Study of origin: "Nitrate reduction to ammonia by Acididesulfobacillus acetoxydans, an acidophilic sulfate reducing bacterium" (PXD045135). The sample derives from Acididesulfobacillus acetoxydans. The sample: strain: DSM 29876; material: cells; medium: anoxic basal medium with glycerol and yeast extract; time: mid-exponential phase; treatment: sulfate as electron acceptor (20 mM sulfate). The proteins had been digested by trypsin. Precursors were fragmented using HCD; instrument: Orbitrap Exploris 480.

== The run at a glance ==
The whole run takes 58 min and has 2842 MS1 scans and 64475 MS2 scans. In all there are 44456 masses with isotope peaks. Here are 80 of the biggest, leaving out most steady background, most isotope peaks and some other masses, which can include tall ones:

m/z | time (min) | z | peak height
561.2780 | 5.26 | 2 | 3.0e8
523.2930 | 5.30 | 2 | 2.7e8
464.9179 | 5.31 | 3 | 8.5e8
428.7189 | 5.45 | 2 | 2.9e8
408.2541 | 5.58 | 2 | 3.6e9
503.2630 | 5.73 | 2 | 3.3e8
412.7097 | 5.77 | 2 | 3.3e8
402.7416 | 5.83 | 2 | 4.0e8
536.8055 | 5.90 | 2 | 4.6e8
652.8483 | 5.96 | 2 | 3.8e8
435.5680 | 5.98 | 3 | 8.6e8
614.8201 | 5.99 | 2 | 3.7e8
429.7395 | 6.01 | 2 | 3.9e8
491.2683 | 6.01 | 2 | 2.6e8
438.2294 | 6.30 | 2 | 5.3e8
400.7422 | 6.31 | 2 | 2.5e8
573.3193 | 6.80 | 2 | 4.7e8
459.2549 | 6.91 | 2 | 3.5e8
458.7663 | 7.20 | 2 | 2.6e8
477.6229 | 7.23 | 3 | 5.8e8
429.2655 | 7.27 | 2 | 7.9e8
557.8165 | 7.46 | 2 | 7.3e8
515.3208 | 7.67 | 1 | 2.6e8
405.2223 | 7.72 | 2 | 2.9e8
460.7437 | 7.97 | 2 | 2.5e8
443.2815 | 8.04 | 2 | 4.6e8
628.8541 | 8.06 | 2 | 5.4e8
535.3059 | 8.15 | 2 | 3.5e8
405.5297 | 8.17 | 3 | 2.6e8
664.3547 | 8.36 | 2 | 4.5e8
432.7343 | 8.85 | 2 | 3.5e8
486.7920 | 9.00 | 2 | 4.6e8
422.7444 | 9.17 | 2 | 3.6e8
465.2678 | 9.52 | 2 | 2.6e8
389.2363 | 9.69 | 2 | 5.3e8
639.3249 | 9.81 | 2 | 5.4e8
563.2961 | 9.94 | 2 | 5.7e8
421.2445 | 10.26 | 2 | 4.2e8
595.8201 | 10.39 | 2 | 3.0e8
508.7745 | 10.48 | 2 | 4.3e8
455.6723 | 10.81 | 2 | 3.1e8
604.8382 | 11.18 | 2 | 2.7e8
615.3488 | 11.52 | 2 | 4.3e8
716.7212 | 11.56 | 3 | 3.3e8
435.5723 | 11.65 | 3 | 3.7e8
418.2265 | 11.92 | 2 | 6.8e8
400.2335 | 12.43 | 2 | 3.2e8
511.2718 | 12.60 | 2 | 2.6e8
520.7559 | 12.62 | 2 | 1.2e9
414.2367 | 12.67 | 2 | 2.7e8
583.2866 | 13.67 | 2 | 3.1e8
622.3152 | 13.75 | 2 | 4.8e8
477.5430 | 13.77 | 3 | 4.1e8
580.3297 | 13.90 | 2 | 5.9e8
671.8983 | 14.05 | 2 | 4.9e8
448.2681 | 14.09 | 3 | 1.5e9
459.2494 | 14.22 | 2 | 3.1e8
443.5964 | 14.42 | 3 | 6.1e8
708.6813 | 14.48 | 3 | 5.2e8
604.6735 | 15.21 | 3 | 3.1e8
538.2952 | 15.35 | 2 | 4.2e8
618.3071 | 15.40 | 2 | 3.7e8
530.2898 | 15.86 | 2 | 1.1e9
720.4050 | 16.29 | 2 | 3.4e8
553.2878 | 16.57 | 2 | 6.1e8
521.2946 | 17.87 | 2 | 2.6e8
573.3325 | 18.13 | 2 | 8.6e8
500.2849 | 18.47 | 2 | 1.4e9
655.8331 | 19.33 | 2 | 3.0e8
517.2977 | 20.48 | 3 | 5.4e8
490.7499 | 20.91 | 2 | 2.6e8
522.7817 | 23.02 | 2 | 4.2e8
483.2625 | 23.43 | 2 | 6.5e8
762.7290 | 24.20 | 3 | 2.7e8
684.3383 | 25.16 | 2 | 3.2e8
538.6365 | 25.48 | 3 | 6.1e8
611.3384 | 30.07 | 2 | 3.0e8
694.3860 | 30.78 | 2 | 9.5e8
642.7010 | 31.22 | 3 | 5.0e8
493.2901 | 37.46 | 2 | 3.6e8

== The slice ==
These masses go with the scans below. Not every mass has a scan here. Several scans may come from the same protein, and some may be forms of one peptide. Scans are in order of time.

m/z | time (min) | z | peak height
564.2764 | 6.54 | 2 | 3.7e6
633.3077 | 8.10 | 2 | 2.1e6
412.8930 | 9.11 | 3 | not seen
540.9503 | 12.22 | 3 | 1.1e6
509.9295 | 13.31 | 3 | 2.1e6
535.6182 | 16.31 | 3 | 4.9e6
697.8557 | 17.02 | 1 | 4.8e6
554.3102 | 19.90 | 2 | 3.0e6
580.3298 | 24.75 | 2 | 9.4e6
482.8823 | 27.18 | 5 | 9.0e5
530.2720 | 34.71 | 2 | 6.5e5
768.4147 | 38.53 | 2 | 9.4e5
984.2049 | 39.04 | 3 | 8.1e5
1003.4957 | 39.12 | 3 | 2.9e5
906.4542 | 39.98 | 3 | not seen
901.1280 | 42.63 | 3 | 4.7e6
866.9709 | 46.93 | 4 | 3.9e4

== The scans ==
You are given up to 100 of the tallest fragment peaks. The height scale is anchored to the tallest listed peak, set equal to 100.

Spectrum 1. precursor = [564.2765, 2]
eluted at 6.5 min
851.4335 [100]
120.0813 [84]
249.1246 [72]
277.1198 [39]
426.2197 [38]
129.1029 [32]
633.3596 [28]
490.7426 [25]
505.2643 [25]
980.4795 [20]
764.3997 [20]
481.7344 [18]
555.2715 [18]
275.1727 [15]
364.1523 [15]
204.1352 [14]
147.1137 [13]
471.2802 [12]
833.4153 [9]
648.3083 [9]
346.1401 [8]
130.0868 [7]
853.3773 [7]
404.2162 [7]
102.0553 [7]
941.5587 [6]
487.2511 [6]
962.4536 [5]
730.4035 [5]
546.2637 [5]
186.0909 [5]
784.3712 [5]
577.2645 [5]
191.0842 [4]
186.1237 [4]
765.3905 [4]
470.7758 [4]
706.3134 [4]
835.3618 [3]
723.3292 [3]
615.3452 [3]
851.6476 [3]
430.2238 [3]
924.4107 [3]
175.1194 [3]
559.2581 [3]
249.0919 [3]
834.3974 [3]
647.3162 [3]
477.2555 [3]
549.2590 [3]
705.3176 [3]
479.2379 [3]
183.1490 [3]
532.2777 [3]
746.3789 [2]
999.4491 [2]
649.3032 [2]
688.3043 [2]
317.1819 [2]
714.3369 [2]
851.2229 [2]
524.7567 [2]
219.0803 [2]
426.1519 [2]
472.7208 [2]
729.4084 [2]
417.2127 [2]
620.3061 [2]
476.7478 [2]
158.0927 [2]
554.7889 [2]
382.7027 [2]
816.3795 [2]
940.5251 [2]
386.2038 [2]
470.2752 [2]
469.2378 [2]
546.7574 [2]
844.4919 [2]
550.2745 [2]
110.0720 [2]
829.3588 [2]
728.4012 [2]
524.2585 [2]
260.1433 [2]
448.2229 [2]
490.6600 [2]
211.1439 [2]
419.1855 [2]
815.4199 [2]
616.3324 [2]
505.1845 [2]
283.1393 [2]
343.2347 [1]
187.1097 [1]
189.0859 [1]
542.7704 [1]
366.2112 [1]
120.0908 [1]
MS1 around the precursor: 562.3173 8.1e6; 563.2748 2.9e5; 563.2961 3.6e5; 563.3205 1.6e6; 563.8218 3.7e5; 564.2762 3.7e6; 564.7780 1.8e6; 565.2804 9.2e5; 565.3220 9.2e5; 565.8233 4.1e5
Sequences that fit:
1. FESMKTEAGK - confident
Peak labels: {"immonium E": 102.0553, "immonium F": 120.0813, "y1-H2O": 129.1029, "y1-NH3": 130.0868, "y1": 147.1137, "y2-H2O": 186.1237, "y2-NH3": 187.1097, "int. SM-CO": 191.0842, "y2": 204.1352, "int. SM": 219.0803, "a2": 249.1246, "int. MK": 260.1433, "y3": 275.1727, "b2": 277.1198, "y6(2+)": 317.1819, "b3-H2O": 346.1401, "b3": 364.1523, "y7(2+)": 382.7027, "y4-H2O": 386.2038, "y4": 404.2162, "y8-H2O(2+)": 417.2127, "y8(2+)": 426.2197, "int. SMKT": 448.2229, "y9-H2O(2+)": 481.7344, "y5-H2O": 487.2511, "y9(2+)": 490.7426, "y5": 505.2643, "prec-H2O(2+)": 555.2715, "y6-H2O": 615.3452, "y6-NH3": 616.3324, "y6": 633.3596, "y7": 764.3997, "y8-H2O": 833.4153, "b7-H2O": 835.3618, "y8": 851.4335, "b7": 853.3773, "b8": 924.4107, "y9": 980.4795}

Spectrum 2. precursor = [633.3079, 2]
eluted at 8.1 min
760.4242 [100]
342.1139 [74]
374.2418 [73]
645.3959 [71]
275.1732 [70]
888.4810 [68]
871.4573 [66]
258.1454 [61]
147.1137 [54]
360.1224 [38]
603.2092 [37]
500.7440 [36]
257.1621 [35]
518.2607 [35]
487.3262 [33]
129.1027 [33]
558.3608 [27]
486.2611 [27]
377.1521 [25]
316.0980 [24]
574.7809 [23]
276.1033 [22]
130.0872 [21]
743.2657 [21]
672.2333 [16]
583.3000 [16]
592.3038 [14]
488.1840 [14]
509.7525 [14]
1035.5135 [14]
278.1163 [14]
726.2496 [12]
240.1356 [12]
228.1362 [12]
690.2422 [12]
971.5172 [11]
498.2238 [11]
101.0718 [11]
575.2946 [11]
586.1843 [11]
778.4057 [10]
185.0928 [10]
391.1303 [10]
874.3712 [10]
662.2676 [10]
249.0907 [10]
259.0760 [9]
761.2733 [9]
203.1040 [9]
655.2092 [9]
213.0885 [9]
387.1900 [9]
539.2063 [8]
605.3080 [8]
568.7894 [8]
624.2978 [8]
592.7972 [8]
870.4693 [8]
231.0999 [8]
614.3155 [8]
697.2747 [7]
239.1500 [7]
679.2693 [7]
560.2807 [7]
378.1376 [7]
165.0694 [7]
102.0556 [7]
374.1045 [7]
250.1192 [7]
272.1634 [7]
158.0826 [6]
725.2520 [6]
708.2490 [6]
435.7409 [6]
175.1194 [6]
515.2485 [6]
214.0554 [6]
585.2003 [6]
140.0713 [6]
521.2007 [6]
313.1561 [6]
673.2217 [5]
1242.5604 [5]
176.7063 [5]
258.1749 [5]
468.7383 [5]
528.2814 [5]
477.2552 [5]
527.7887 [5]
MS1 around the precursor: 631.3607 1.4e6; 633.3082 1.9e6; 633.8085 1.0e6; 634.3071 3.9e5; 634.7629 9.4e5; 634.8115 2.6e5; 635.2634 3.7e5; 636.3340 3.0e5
Sequences that fit:
1. ETM[Oxidation]QDSALVQK - confident
Peak labels: {"immonium Q": 101.0718, "a1": 102.0556, "y1-H2O": 129.1027, "y1-NH3": 130.0872, "y1": 147.1137, "a2": 203.1040, "b2-H2O": 213.0885, "int. VQ": 228.1362, "b2": 231.0999, "int. TM[Oxidation]": 249.0907, "y2-H2O": 257.1621, "y2-NH3": 258.1454, "int. SAL": 272.1634, "y2": 275.1732, "int. M[Oxidation]Q": 276.1033, "b3-H2O": 360.1224, "y3": 374.2418, "int. TM[Oxidation]Q": 377.1521, "b3": 378.1376, "int. DSAL": 387.1900, "int. M[Oxidation]QD": 391.1303, "y8-H2O(2+)": 435.7409, "y9-CH4SO(2+)": 486.2611, "y4": 487.3262, "b4-H2O": 488.1840, "y9-NH3(2+)": 509.7525, "y9(2+)": 518.2607, "y5": 558.3608, "y10-NH3(2+)": 560.2807, "y10(2+)": 568.7894, "b5-H2O": 603.2092, "prec-H2O(2+)": 624.2978, "y6": 645.3959, "b6-H2O": 690.2422, "b6": 708.2490, "y7": 760.4242, "b7-H2O": 761.2733, "y8-H2O": 870.4693, "y8-NH3": 871.4573, "b8-H2O": 874.3712, "y8": 888.4810, "y9-CH4SO": 971.5172, "y9": 1035.5135}

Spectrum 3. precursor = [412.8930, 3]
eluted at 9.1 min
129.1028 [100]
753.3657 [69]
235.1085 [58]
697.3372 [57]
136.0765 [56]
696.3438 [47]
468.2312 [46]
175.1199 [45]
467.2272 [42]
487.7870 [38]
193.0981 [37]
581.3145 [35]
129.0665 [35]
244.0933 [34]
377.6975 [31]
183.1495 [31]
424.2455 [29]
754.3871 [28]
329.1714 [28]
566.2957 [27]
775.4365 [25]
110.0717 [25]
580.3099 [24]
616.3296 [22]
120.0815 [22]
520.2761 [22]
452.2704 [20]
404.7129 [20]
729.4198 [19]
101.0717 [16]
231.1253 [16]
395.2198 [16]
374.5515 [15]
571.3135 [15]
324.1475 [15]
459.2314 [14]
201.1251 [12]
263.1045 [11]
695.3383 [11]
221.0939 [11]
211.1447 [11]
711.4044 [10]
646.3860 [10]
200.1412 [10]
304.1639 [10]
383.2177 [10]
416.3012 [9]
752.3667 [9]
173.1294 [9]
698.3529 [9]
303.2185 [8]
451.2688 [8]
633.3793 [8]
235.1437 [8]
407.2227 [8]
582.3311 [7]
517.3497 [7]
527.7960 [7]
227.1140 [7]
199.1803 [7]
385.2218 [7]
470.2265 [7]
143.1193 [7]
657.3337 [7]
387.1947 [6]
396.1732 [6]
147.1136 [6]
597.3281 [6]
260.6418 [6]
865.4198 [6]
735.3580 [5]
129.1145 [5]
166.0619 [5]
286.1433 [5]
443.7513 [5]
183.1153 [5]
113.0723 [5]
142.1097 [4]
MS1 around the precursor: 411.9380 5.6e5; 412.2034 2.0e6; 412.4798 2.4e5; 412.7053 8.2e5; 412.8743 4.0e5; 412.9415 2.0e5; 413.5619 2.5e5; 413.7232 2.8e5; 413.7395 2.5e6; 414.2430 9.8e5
Sequences that fit:
1. DFAKEETLKR - confident
Peak labels: {"immonium F": 120.0815, "immonium R": 129.1145, "y1": 175.1199, "y3-NH3(2+)": 200.1412, "a2": 235.1085, "b2": 263.1045, "y2": 303.2185, "y9(3+)": 374.5515, "prec-NH3(3+)": 407.2227, "y3": 416.3012, "y7(2+)": 452.2704, "y8(2+)": 487.7870, "y4": 517.3497, "y6": 775.4365}
Further peaks fit a co-eluting peptide: AGDLYER (2+, m/z 412.20): b2 129.0665, b3 244.0933, y2 304.1639, y3 467.2272, y4 580.3099, y5 695.3383, y6 752.3667

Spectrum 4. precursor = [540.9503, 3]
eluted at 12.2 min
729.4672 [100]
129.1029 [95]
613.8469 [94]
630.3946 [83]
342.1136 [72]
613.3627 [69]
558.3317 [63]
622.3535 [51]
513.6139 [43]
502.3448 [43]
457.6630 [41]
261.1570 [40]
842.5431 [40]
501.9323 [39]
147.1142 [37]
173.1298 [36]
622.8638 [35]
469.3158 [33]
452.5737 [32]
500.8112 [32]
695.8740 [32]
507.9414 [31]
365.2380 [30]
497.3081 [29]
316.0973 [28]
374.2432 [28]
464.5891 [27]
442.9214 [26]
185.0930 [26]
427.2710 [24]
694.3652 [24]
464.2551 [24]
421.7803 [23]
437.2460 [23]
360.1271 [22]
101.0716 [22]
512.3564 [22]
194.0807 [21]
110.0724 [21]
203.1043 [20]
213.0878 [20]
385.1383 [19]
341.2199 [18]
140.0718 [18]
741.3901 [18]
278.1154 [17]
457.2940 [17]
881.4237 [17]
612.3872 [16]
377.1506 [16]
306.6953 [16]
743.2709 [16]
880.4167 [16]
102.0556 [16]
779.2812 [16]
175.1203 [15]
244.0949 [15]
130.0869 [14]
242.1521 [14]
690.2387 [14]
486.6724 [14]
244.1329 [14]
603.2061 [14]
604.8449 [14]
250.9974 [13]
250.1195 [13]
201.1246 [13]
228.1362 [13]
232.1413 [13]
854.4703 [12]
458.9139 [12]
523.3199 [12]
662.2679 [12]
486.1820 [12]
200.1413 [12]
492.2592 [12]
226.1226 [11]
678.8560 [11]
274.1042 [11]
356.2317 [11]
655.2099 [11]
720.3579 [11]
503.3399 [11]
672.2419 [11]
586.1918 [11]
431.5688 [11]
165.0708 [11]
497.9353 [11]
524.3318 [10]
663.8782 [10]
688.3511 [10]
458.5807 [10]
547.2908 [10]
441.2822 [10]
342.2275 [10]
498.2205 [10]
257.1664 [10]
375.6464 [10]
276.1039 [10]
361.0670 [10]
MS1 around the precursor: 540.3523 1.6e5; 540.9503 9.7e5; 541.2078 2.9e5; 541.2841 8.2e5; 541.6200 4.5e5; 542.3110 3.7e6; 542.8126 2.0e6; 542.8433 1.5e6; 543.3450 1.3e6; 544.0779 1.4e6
Relative to scan 2, this peptide measures about 355.23 Da heavier. Shared peaks include scan 2's y1. Moved by the same mass, divided by the ion's charge: that scan's y2 to 630.3946 (y5 here), y3 to 729.4672 (y6 here), y4 to 842.5431 (y7 here), y9(2+) to 695.8740 (y12(2+) here).
Sequences that fit:
1. ETM[Oxidation]QDSALVQKINK - confident
Peak labels: {"immonium Q": 101.0716, "a1": 102.0556, "y1-H2O": 129.1029, "y1-NH3": 130.0869, "y1": 147.1142, "a2": 203.1043, "b2-H2O": 213.0878, "y2-NH3": 244.1329, "y2": 261.1570, "int. DSA": 274.1042, "int. LVQ": 341.2199, "y3-H2O": 356.2317, "b3-H2O": 360.1271, "y6(2+)": 365.2380, "y3": 374.2432, "int. TM[Oxidation]Q": 377.1506, "y7(2+)": 421.7803, "y8(2+)": 457.2940, "y12(3+)": 464.2551, "y12(3+) 13C": 464.5891, "int. LVQK": 469.3158, "y13(3+)": 497.9353, "y9(2+)": 500.8112, "y10(2+)": 558.3317, "b5-H2O": 603.2061, "y5-NH3": 613.3627, "y11-NH3(2+)": 613.8469, "y11(2+)": 622.3535, "y5": 630.3946, "y12-CH4SO(2+)": 663.8782, "b6-H2O": 690.2387, "y12(2+)": 695.8740, "y6": 729.4672, "b7": 779.2812, "y7": 842.5431}

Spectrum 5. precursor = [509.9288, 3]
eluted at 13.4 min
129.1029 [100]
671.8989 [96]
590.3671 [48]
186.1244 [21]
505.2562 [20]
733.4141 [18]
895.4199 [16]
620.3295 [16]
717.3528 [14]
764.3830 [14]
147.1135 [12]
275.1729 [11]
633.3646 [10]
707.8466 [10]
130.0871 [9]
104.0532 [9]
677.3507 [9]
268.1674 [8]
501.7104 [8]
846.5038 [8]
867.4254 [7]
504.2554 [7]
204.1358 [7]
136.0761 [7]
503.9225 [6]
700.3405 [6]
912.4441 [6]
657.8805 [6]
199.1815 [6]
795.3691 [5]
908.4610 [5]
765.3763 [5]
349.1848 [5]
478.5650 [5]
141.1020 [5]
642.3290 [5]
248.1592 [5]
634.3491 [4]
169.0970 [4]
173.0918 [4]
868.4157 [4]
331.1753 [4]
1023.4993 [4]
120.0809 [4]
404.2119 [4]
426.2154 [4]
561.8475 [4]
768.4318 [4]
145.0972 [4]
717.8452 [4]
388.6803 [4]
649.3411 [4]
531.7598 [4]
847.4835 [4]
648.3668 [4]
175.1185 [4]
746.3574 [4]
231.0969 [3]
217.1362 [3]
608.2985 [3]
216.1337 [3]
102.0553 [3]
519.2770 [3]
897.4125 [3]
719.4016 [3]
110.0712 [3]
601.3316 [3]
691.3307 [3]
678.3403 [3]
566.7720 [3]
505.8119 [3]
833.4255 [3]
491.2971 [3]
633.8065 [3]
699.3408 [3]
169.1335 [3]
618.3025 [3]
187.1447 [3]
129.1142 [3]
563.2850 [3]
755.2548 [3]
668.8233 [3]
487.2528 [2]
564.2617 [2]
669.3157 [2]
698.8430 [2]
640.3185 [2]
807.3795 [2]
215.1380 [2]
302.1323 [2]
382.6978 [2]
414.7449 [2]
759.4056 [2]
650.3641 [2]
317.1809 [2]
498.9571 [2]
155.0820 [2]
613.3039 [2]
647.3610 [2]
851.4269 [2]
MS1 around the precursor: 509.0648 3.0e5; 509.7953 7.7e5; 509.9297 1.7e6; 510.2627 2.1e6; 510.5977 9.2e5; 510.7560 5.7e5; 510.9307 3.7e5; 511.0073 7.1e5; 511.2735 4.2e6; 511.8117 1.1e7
Relative to scan 1, the neutral mass is about 400.23 Da heavier. The peaks in common include that scan's y2, y3, y4, y5, y6, y6(2+), y8 and y8(2+). Shifted by that mass: scan 1's b2 to 677.3507 (b5 here), b3 to 764.3830 (b6 here).
Sequences that fit:
1. LMRFESMKTEAGK - confident
Peak labels: {"immonium E": 102.0553, "immonium M": 104.0532, "immonium F": 120.0809, "y1-H2O": 129.1029, "immonium R": 129.1142, "y1-NH3": 130.0871, "y1": 147.1135, "y2-H2O": 186.1244, "y2": 204.1358, "a2": 217.1362, "y3": 275.1729, "y6(2+)": 317.1809, "b6(2+)": 382.6978, "y4": 404.2119, "y8(2+)": 426.2154, "y5-H2O": 487.2528, "prec-H2O(3+)": 503.9225, "prec-NH3(3+)": 504.2554, "y5": 505.2562, "int. MRFE": 564.2617, "b10-H2O(2+)": 618.3025, "y6": 633.3646, "y11-NH3(2+)": 633.8065, "y11(2+)": 642.3290, "b5": 677.3507, "b12(2+)": 691.3307, "y12-H2O(2+)": 698.8430, "y12-NH3(2+)": 699.3408, "y12(2+)": 707.8466, "b6-H2O": 746.3574, "b6": 764.3830, "y8-H2O": 833.4255, "y8": 851.4269, "a7": 867.4254, "b7": 895.4199, "b8": 1023.4993}

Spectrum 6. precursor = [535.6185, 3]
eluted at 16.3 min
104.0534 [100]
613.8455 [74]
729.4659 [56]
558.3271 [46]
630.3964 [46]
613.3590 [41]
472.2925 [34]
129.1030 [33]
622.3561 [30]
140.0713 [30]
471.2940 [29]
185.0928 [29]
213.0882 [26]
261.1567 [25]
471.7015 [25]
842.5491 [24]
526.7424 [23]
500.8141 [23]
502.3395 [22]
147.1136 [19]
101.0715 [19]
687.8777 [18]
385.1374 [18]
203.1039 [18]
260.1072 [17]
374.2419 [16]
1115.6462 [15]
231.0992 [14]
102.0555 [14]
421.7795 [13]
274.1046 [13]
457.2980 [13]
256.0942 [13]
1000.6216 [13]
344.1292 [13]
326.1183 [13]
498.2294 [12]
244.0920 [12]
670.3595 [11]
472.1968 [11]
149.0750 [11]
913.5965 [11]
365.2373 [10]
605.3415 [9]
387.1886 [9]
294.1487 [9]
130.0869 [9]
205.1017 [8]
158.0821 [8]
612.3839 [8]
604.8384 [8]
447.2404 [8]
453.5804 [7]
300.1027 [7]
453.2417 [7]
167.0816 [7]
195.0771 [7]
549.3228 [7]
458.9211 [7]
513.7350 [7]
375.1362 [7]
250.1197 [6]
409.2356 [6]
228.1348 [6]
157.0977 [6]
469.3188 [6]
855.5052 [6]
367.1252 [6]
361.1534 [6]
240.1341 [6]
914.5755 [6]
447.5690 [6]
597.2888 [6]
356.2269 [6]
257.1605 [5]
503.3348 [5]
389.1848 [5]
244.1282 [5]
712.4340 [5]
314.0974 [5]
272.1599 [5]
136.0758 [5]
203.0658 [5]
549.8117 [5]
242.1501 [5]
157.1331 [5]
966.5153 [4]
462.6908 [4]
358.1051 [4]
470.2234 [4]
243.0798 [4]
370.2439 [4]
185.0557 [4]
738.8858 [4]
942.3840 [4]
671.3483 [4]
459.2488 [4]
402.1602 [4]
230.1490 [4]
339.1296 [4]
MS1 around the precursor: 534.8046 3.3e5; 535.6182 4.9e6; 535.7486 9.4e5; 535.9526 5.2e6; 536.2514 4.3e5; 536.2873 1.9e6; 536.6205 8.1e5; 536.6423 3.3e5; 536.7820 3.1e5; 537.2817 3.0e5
Compared with scan 4, this peptide measures about 16.00 Da lighter. Shared peaks include that scan's y6, y6(2+), y7, y7(2+), y8(2+), y9(2+), y10(2+) and y11(2+). Shifted by that mass, divided by the ion's charge: that scan's y12(2+) to 687.8777, y12(3+) to 458.9211.
Sequences that fit:
1. ETMQDSALVQKINK - confident
Peak labels: {"immonium Q": 101.0715, "a1": 102.0555, "immonium M": 104.0534, "y1-H2O": 129.1030, "y1-NH3": 130.0869, "y1": 147.1136, "int. DS-H2O": 185.0557, "int. DS": 203.0658, "a2": 203.1039, "b2-H2O": 213.0882, "int. VQ": 228.1348, "b2": 231.0992, "int. QD": 244.0920, "y2-NH3": 244.1282, "int. DSA-H2O": 256.0942, "int. QK": 257.1605, "int. MQ": 260.1072, "y2": 261.1567, "int. SAL": 272.1599, "int. DSA": 274.1046, "b3-H2O": 344.1292, "int. TMQ": 361.1534, "y6(2+)": 365.2373, "int. QKI": 370.2439, "y3": 374.2419, "int. MQD": 375.1362, "int. DSAL": 387.1886, "y7(2+)": 421.7795, "y8(2+)": 457.2980, "y12(3+)": 458.9211, "int. LVQK": 469.3188, "y9(2+)": 500.8141, "y4": 502.3395, "y10-H2O(2+)": 549.3228, "y10-NH3(2+)": 549.8117, "y10(2+)": 558.3271, "y11-NH3(2+)": 613.8455, "y11(2+)": 622.3561, "y5": 630.3964, "y12(2+)": 687.8777, "y6-NH3": 712.4340, "y6": 729.4659, "y7": 842.5491, "y8": 913.5965, "y9": 1000.6216, "y10": 1115.6462}

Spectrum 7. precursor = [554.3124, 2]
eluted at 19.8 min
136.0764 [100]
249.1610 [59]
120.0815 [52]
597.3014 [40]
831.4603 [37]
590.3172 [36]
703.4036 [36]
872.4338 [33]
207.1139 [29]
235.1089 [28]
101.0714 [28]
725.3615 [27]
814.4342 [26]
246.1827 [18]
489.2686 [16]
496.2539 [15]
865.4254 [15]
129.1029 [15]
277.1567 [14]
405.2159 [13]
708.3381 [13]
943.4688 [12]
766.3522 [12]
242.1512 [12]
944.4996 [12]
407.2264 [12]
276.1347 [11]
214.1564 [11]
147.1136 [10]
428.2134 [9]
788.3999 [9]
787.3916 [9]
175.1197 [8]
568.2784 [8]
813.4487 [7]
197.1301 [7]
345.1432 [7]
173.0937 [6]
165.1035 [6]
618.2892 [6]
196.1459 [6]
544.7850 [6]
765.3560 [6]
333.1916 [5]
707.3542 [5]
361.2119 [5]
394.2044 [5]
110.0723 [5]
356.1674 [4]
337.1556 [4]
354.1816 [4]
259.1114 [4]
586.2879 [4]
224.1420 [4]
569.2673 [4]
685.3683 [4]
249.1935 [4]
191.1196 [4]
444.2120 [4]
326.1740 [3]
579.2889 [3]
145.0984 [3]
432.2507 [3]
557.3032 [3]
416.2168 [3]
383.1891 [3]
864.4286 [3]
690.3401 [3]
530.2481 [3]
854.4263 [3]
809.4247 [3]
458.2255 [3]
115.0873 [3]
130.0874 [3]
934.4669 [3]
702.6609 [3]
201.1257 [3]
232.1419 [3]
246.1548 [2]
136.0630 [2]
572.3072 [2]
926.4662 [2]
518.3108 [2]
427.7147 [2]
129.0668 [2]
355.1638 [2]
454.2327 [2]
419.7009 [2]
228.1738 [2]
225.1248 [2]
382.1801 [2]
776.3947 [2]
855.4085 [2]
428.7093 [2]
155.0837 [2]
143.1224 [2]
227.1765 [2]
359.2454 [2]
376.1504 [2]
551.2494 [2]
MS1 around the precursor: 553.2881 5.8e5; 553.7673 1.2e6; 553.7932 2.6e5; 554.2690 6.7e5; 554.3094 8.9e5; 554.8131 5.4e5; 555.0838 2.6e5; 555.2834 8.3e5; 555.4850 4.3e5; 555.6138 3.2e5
Sequences that fit:
1. YLQLTGADVK - confident
Peak labels: {"immonium Q": 101.0714, "y1-H2O": 129.1029, "y1-NH3": 130.0874, "immonium Y": 136.0764, "y1": 147.1136, "y2-H2O": 228.1738, "y2": 246.1827, "a2": 249.1610, "b2": 277.1567, "int. TGAD": 345.1432, "y3": 361.2119, "b3": 405.2159, "y8-H2O(2+)": 407.2264, "y4": 432.2507, "y5": 489.2686, "y6-H2O": 572.3072, "y6": 590.3172, "y7": 703.4036, "y8-H2O": 813.4487, "y8-NH3": 814.4342, "y8": 831.4603}
Further peaks fit a co-eluting peptide: YAFQTYTGR (2+, m/z 553.77): y1 175.1197, y2 232.1419, b2 235.1089, y3 333.1916, b3 382.1801, y4 496.2539, y5 597.3014, y6 725.3615, y7 872.4338, y8 943.4688

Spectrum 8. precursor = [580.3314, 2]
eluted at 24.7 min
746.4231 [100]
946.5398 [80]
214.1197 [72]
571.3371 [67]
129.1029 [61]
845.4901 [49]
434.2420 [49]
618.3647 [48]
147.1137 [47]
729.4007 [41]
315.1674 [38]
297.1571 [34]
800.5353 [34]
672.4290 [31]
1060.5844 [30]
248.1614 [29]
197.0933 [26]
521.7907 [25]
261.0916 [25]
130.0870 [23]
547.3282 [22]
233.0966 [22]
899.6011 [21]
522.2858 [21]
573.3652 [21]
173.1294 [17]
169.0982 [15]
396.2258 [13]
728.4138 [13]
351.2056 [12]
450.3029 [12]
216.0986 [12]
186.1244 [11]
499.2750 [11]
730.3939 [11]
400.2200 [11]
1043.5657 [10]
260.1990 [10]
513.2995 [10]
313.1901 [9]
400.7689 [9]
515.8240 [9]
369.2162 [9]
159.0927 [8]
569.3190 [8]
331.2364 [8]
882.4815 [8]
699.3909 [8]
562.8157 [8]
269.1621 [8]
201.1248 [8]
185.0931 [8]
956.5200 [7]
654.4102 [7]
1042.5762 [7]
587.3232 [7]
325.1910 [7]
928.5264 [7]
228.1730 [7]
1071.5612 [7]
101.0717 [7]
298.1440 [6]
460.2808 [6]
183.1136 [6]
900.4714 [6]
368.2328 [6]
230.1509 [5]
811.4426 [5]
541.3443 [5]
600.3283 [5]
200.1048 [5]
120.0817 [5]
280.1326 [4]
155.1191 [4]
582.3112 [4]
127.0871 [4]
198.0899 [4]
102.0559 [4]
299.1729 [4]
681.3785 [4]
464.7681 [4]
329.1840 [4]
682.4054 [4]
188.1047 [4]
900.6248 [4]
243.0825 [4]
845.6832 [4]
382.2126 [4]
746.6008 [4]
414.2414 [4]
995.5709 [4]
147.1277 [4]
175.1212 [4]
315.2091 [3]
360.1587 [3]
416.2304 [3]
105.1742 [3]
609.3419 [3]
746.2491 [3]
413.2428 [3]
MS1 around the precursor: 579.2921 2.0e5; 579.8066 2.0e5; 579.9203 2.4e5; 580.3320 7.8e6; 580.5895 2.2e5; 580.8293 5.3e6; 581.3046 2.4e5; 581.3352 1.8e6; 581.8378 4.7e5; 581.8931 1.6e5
Sequences that fit:
1. VNTVQALWTK - confident
Peak labels: {"immonium Q": 101.0717, "y1-H2O": 129.1029, "y1-NH3": 130.0870, "y1": 147.1137, "immonium W": 159.0927, "int. TV-CO": 173.1294, "int. TV-H2O": 183.1136, "a2": 186.1244, "int. NT-CO": 188.1047, "b2-NH3": 197.0933, "int. NT-H2O": 198.0899, "int. QA": 200.1048, "int. TV": 201.1248, "b2": 214.1197, "int. NT": 216.0986, "y2-H2O": 230.1509, "y2": 248.1614, "b3-H2O": 297.1571, "b3-NH3": 298.1440, "int. VQA": 299.1729, "int. QAL": 313.1901, "b3": 315.1674, "int. TVQ": 329.1840, "b4-H2O": 396.2258, "int. TVQA": 400.2200, "b4": 414.2414, "y3-H2O": 416.2304, "y3": 434.2420, "y8-H2O(2+)": 464.7681, "y9-H2O(2+)": 521.7907, "y9-NH3(2+)": 522.2858, "y4": 547.3282, "y5": 618.3647, "y6-H2O": 728.4138, "y6-NH3": 729.4007, "y6": 746.4231, "y7": 845.4901, "y8-H2O": 928.5264, "y8": 946.5398, "y9-H2O": 1042.5762, "y9-NH3": 1043.5657, "y9": 1060.5844}
Further peaks fit a co-eluting peptide: EMVKVLEALK (2+, m/z 580.35): y2 260.1990, b2 261.0916, y3 331.2364, b3 360.1587, y4 460.2808, y5 573.3652, b5 587.3232, y6 672.4290, y8 899.6011

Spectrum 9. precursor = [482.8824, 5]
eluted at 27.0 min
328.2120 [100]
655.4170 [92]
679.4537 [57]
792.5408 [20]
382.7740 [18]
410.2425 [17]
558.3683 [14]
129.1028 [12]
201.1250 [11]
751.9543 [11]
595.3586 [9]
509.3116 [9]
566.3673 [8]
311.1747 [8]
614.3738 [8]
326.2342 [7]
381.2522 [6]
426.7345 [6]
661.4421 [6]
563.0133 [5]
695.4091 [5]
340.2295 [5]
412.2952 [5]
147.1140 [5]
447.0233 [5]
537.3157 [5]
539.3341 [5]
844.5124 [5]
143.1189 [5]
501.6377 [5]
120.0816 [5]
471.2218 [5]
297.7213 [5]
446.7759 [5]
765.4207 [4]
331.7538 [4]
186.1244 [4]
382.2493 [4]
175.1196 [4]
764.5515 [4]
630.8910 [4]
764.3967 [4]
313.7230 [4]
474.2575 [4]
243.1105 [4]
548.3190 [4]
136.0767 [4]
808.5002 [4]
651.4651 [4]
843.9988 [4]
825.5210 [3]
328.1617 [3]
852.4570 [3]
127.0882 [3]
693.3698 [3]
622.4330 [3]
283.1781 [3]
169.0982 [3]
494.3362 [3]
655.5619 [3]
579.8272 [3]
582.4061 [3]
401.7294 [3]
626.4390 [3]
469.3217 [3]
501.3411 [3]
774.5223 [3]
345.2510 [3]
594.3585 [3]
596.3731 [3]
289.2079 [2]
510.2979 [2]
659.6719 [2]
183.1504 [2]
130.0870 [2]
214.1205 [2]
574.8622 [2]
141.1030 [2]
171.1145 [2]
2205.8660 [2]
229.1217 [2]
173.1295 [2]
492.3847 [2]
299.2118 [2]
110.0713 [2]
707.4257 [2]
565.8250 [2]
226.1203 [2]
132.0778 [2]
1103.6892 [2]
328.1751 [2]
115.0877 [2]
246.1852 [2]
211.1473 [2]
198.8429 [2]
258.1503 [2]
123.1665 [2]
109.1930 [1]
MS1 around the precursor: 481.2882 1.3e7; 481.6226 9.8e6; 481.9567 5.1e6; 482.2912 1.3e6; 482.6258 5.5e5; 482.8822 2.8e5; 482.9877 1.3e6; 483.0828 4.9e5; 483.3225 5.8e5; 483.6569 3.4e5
Sequences that fit:
1. DLNQVGPAILEINRNHPLIKR - fairly confident
Peak labels: {"immonium H": 110.0713, "y1": 175.1196, "a2": 201.1250, "b2": 229.1217, "y5(2+)": 313.7230, "y6(2+)": 382.2493, "b4": 471.2218, "y12(3+)": 501.6377, "y13(3+)": 539.3341, "y14(3+)": 563.0133, "y9-NH3(2+)": 565.8250, "y15(3+)": 595.3586, "y16(3+)": 614.3738, "y5": 626.4390, "y10(2+)": 630.8910, "y11(2+)": 695.4091, "y12(2+)": 751.9543, "y13(2+)": 808.5002}
Further peaks fit a co-eluting peptide: IGKLPIGIPGGVVVK (3+, m/z 482.99): y1 147.1140, b2 171.1145, y2 246.1852, b3 299.2118, y3 345.2510, b4 412.2952, y5 501.3411, y6 558.3683, b6 622.4330, y7 655.4170, b7 679.4537, b8 792.5408, y9 825.5210

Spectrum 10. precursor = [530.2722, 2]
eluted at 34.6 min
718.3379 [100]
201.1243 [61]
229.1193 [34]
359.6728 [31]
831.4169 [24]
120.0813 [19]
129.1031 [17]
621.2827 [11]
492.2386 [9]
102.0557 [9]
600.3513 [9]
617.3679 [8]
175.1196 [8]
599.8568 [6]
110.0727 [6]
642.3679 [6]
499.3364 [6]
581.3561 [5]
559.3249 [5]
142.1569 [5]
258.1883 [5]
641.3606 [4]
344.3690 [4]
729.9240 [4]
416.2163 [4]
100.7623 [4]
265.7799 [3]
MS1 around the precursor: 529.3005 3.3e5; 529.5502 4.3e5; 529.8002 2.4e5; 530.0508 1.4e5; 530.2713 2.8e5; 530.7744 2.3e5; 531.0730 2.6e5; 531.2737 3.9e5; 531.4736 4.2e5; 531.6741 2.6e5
Sequences that fit:
1. DILPEWMR - confident
Peak labels: {"immonium E": 102.0557, "y1": 175.1196, "a2": 201.1243, "b2": 229.1193, "y5(2+)": 359.6728, "y6(2+)": 416.2163, "y3": 492.2386, "y4": 621.2827, "y5": 718.3379, "y6": 831.4169}

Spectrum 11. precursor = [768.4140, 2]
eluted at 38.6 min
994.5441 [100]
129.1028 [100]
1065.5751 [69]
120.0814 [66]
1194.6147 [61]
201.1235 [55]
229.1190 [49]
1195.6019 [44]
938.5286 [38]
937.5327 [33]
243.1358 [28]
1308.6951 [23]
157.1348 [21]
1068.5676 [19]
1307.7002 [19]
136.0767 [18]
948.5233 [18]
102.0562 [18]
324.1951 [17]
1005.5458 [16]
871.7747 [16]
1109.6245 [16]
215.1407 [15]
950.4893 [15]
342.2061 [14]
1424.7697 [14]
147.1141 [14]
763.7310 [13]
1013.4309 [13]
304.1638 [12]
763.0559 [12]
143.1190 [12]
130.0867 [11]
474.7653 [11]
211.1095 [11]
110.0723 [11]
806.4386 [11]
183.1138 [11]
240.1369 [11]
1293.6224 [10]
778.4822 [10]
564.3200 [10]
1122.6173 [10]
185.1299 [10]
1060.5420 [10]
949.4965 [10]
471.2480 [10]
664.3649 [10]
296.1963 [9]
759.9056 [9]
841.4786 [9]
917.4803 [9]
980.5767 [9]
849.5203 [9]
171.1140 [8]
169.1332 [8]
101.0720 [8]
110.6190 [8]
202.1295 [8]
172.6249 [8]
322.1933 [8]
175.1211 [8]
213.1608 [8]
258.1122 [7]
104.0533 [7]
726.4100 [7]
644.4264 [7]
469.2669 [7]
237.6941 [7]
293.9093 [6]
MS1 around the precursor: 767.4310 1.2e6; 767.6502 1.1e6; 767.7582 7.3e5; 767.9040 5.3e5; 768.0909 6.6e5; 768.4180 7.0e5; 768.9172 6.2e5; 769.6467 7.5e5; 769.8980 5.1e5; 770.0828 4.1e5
Sequences that fit:
1. EVIEAGPYLEIFR - confident
Peak labels: {"a1": 102.0562, "immonium F": 120.0814, "immonium Y": 136.0767, "y1": 175.1211, "a2": 201.1235, "a2 13C": 202.1295, "b2-H2O": 211.1095, "int. VI": 213.1608, "int. IE-CO": 215.1407, "b2": 229.1190, "int. IE": 243.1358, "int. EAG": 258.1122, "y2": 322.1933, "b3-H2O": 324.1951, "b3": 342.2061, "y7(2+)": 469.2669, "b4": 471.2480, "y4": 564.3200, "prec-NH3(2+)": 759.9056, "y7": 937.5327, "y7 13C": 938.5286, "y8": 994.5441, "y9": 1065.5751, "y10": 1194.6147, "y11": 1307.7002, "y11 13C": 1308.6951}

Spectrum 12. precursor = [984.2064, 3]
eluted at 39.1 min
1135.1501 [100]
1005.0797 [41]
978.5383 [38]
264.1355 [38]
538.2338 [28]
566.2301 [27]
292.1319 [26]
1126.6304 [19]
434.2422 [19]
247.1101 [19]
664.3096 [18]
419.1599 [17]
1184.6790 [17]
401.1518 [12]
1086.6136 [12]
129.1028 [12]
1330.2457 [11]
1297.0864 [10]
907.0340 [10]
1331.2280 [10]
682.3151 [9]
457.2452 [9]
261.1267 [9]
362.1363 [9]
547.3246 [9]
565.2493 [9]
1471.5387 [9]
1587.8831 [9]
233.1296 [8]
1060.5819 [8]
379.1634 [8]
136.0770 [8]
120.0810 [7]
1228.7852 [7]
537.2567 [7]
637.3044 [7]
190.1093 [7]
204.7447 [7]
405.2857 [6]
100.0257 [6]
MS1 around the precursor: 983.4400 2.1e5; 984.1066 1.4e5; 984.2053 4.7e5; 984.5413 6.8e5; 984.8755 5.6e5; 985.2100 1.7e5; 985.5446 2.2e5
Relative to scan 8, this peptide measures about 1790.95 Da heavier. Shared peaks include scan 8's y3, y4 and y9.
Sequences that fit:
1. QYSGFVPYPVLLNGQKVNTVQALWTK - fairly confident
Peak labels: {"immonium F": 120.0810, "y1-H2O": 129.1028, "immonium Y": 136.0770, "int. PY-CO": 233.1296, "int. PY": 261.1267, "a2": 264.1355, "b2": 292.1319, "b3-NH3": 362.1363, "b3": 379.1634, "b4-NH3": 419.1599, "y3": 434.2422, "int. VPYP": 457.2452, "y4": 547.3246, "b5-H2O": 565.2493, "b5-NH3": 566.2301, "b6-H2O": 664.3096, "b6": 682.3151, "y16(2+)": 907.0340, "prec-NH3(3+)": 978.5383, "y18(2+)": 1005.0797, "y9": 1060.5819, "y19(2+)": 1086.6136, "y20-NH3(2+)": 1126.6304, "y20(2+)": 1135.1501, "y21(2+)": 1184.6790, "y24(2+)": 1330.2457}

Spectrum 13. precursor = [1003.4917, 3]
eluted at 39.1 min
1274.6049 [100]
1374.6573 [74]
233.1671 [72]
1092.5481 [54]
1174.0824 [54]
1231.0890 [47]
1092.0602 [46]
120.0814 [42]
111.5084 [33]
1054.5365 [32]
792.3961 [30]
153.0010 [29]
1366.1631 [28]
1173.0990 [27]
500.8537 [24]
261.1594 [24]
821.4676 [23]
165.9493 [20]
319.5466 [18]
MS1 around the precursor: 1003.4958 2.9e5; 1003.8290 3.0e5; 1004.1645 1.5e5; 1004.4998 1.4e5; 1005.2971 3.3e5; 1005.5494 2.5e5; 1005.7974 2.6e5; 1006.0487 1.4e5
Sequences that fit:
1. FISLSDYVQNMAEEQKAVYYVNGPSR - tentative
Peak labels: {"immonium F": 120.0814, "a2": 233.1671, "b2": 261.1594, "y7": 792.3961, "y9": 1054.5365, "y21(2+)": 1231.0890, "y22(2+)": 1274.6049, "y24-NH3(2+)": 1366.1631, "y24(2+)": 1374.6573}

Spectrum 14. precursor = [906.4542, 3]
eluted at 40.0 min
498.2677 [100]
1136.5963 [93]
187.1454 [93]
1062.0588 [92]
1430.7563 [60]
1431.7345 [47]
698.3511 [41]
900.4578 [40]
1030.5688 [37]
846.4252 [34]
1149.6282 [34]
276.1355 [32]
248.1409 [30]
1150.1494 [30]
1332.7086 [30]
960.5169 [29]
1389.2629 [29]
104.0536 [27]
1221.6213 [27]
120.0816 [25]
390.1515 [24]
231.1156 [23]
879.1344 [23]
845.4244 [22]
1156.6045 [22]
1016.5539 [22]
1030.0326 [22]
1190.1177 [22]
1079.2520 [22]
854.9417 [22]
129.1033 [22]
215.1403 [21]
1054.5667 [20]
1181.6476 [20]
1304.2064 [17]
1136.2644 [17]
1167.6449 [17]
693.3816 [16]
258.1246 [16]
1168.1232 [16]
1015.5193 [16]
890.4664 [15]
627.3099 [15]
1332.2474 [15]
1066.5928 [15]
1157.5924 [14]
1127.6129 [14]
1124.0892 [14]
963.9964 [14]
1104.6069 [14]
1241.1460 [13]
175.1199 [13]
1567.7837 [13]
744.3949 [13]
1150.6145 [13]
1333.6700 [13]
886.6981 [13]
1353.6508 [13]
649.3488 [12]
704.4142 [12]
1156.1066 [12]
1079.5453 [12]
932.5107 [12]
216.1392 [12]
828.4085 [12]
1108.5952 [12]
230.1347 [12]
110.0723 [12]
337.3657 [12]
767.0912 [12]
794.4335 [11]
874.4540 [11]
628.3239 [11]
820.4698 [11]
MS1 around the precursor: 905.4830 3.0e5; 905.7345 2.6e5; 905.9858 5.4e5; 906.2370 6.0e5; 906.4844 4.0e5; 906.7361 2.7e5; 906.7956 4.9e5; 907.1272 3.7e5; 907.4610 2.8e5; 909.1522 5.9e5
Sequences that fit:
1. QFMSTPVIM[Oxidation]VHPNDTIADTIALMR - fairly confident
Peak labels: {"immonium M": 104.0536, "immonium H": 110.0723, "immonium F": 120.0816, "y1": 175.1199, "a2": 248.1409, "b2-H2O": 258.1246, "b2": 276.1355, "b3-NH3": 390.1515, "int. PVIM[Oxidation]VH": 693.3816, "y6": 704.4142, "y8": 890.4664, "prec-H2O(3+)": 900.4578, "y17(2+)": 963.9964, "y19(2+)": 1062.0588, "y10": 1104.6069, "y21(2+)": 1156.1066, "y21(2+) 13C": 1156.6045, "y22(2+)": 1221.6213, "y12": 1333.6700, "y13": 1430.7563, "y14": 1567.7837}
Further peaks fit a co-eluting peptide: TLGDFQRLPLTSKEDLRLNYPFGLFAEPPER (4+, m/z 905.73): b2 215.1403, y4 498.2677, y5 627.3099, y6 698.3511, y7 845.4244, y9 1015.5193

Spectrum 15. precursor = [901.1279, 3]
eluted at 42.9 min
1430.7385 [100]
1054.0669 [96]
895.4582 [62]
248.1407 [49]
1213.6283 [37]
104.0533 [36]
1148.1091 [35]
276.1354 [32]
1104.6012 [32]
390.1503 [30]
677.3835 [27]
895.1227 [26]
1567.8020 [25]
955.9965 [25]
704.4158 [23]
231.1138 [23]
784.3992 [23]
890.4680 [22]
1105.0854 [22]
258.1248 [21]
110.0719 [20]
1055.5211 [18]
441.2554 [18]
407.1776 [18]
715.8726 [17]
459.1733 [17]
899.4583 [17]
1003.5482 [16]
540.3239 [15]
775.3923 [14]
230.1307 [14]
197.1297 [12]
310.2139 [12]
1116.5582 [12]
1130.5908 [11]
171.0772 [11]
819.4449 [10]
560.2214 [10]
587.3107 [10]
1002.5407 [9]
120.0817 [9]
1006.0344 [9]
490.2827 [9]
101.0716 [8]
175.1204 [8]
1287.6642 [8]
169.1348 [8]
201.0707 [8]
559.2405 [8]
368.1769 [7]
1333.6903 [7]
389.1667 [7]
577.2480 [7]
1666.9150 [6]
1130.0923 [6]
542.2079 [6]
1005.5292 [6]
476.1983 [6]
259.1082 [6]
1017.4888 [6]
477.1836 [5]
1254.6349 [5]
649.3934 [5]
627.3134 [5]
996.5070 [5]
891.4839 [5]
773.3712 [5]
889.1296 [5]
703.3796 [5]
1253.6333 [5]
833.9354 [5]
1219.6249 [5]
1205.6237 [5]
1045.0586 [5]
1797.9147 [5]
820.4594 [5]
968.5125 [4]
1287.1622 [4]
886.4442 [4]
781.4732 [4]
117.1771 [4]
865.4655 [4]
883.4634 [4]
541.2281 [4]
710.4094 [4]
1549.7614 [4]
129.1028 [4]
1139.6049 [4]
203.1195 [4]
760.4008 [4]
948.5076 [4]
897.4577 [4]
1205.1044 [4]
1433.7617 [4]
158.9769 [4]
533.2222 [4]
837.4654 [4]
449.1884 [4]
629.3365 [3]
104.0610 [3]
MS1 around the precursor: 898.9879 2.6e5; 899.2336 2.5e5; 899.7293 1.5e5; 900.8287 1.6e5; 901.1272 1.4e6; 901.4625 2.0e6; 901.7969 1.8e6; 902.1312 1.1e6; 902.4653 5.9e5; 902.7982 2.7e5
Compared with scan 14, this peptide measures about 15.98 Da lighter. The peaks in common include scan 14's b2, y1, y6, y8, y10, y12, y13 and y14. Moved by the same mass, divided by the ion's charge: scan 14's y17(2+) to 955.9965, y19(2+) to 1054.0669, y21(2+) to 1148.1091, y22(2+) to 1213.6283.
Sequences that fit:
1. QFMSTPVIMVHPNDTIADTIALMR - confident
Peak labels: {"a1": 101.0716, "immonium M": 104.0533, "immonium H": 110.0719, "immonium F": 120.0817, "int. PV-CO": 169.1348, "y1": 175.1204, "int. PV": 197.1297, "a2": 248.1407, "b2-H2O": 258.1248, "b2-NH3": 259.1082, "b2": 276.1354, "int. PVI": 310.2139, "int. MVH": 368.1769, "b3-H2O": 389.1667, "b3-NH3": 390.1503, "b3": 407.1776, "int. PVIM": 441.2554, "b4-H2O": 476.1983, "b4-NH3": 477.1836, "y4": 490.2827, "int. PVIMV": 540.3239, "b5-H2O": 577.2480, "b11-H2O(2+)": 627.3134, "int. PVIMVH": 677.3835, "y6": 704.4158, "y13(2+)": 715.8726, "b7-H2O": 773.3712, "y14-H2O(2+)": 775.3923, "y14(2+)": 784.3992, "y7": 819.4449, "y15(2+)": 833.9354, "b8-H2O": 886.4442, "y8": 890.4680, "prec-H2O(3+)": 895.1227, "prec-NH3(3+)": 895.4582, "b16-H2O(2+)": 897.4577, "y16(2+)": 899.4583, "y17(2+)": 955.9965, "y18-H2O(2+)": 996.5070, "y9": 1003.5482, "y18(2+)": 1005.5292, "y18(2+) 13C": 1006.0344, "b9-H2O": 1017.4888, "y19-H2O(2+)": 1045.0586, "y19(2+)": 1054.0669, "y10": 1104.6012, "b10-H2O": 1116.5582, "y21-NH3(2+)": 1139.6049, "y21(2+)": 1148.1091, "y22-NH3(2+)": 1205.1044, "y22(2+)": 1213.6283, "y11": 1219.6249, "b11-H2O": 1253.6333, "b11-H2O 13C": 1254.6349, "y23(2+)": 1287.1622, "y23(2+) 13C": 1287.6642, "y12": 1333.6903, "y13": 1430.7385, "y14-H2O": 1549.7614, "y14": 1567.8020, "y16": 1797.9147}

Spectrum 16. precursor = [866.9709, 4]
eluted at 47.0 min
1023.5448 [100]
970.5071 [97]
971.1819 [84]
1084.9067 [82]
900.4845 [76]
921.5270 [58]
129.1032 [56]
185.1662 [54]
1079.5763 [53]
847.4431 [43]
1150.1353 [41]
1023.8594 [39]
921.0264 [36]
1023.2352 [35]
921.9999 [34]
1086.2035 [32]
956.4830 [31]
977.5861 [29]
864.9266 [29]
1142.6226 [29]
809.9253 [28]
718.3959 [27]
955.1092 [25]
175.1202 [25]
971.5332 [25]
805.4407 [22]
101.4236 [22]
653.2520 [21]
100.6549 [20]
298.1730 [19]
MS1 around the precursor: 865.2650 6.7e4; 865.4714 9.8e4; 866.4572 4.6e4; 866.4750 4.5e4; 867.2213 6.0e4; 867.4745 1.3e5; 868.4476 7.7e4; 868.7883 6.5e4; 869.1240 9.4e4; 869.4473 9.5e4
Sequences that fit: none found

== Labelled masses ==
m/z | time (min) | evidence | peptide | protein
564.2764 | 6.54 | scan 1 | FESMKTEAGK | htpG
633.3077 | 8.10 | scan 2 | ETM[Oxidation]QDSALVQK | htpG
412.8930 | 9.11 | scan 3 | DFAKEETLKR | htpG
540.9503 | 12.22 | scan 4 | ETM[Oxidation]QDSALVQKINK | htpG
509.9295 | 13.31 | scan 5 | LMRFESMKTEAGK | htpG
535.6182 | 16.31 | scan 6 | ETMQDSALVQKINK | htpG
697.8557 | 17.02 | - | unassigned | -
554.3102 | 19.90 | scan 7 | YLQLTGADVK | htpG
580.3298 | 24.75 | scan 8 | VNTVQALWTK | htpG
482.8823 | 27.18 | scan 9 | DLNQVGPAILEINRNHPLIKR | htpG
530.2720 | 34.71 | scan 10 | DILPEWMR | htpG
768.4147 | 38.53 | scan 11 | EVIEAGPYLEIFR | htpG
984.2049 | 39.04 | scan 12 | QYSGFVPYPVLLNGQKVNTVQALWTK | htpG
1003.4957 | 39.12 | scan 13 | FISLSDYVQNMAEEQKAVYYVNGPSR (uncertain) | htpG, if the peptide is right
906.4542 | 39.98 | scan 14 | QFMSTPVIM[Oxidation]VHPNDTIADTIALMR | CBS domain protein (A0A8S0WVR3)
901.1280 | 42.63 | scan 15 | QFMSTPVIMVHPNDTIADTIALMR | CBS domain protein (A0A8S0WVR3)
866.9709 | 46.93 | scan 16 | unassigned | -

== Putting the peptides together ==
- Scans 1, 2, 3, 4, 5, 6, 7, 8, 9, 10, 11 and 12: 11 peptides of Chaperone protein HtpG (htpG, A0A8S0XBU3). These scans cover residues 49-58, 185-194, 198-223, 299-306, 324-337, 386-398, 425-437 and 546-566 of its 615 residues. Scan 13 may belong here too.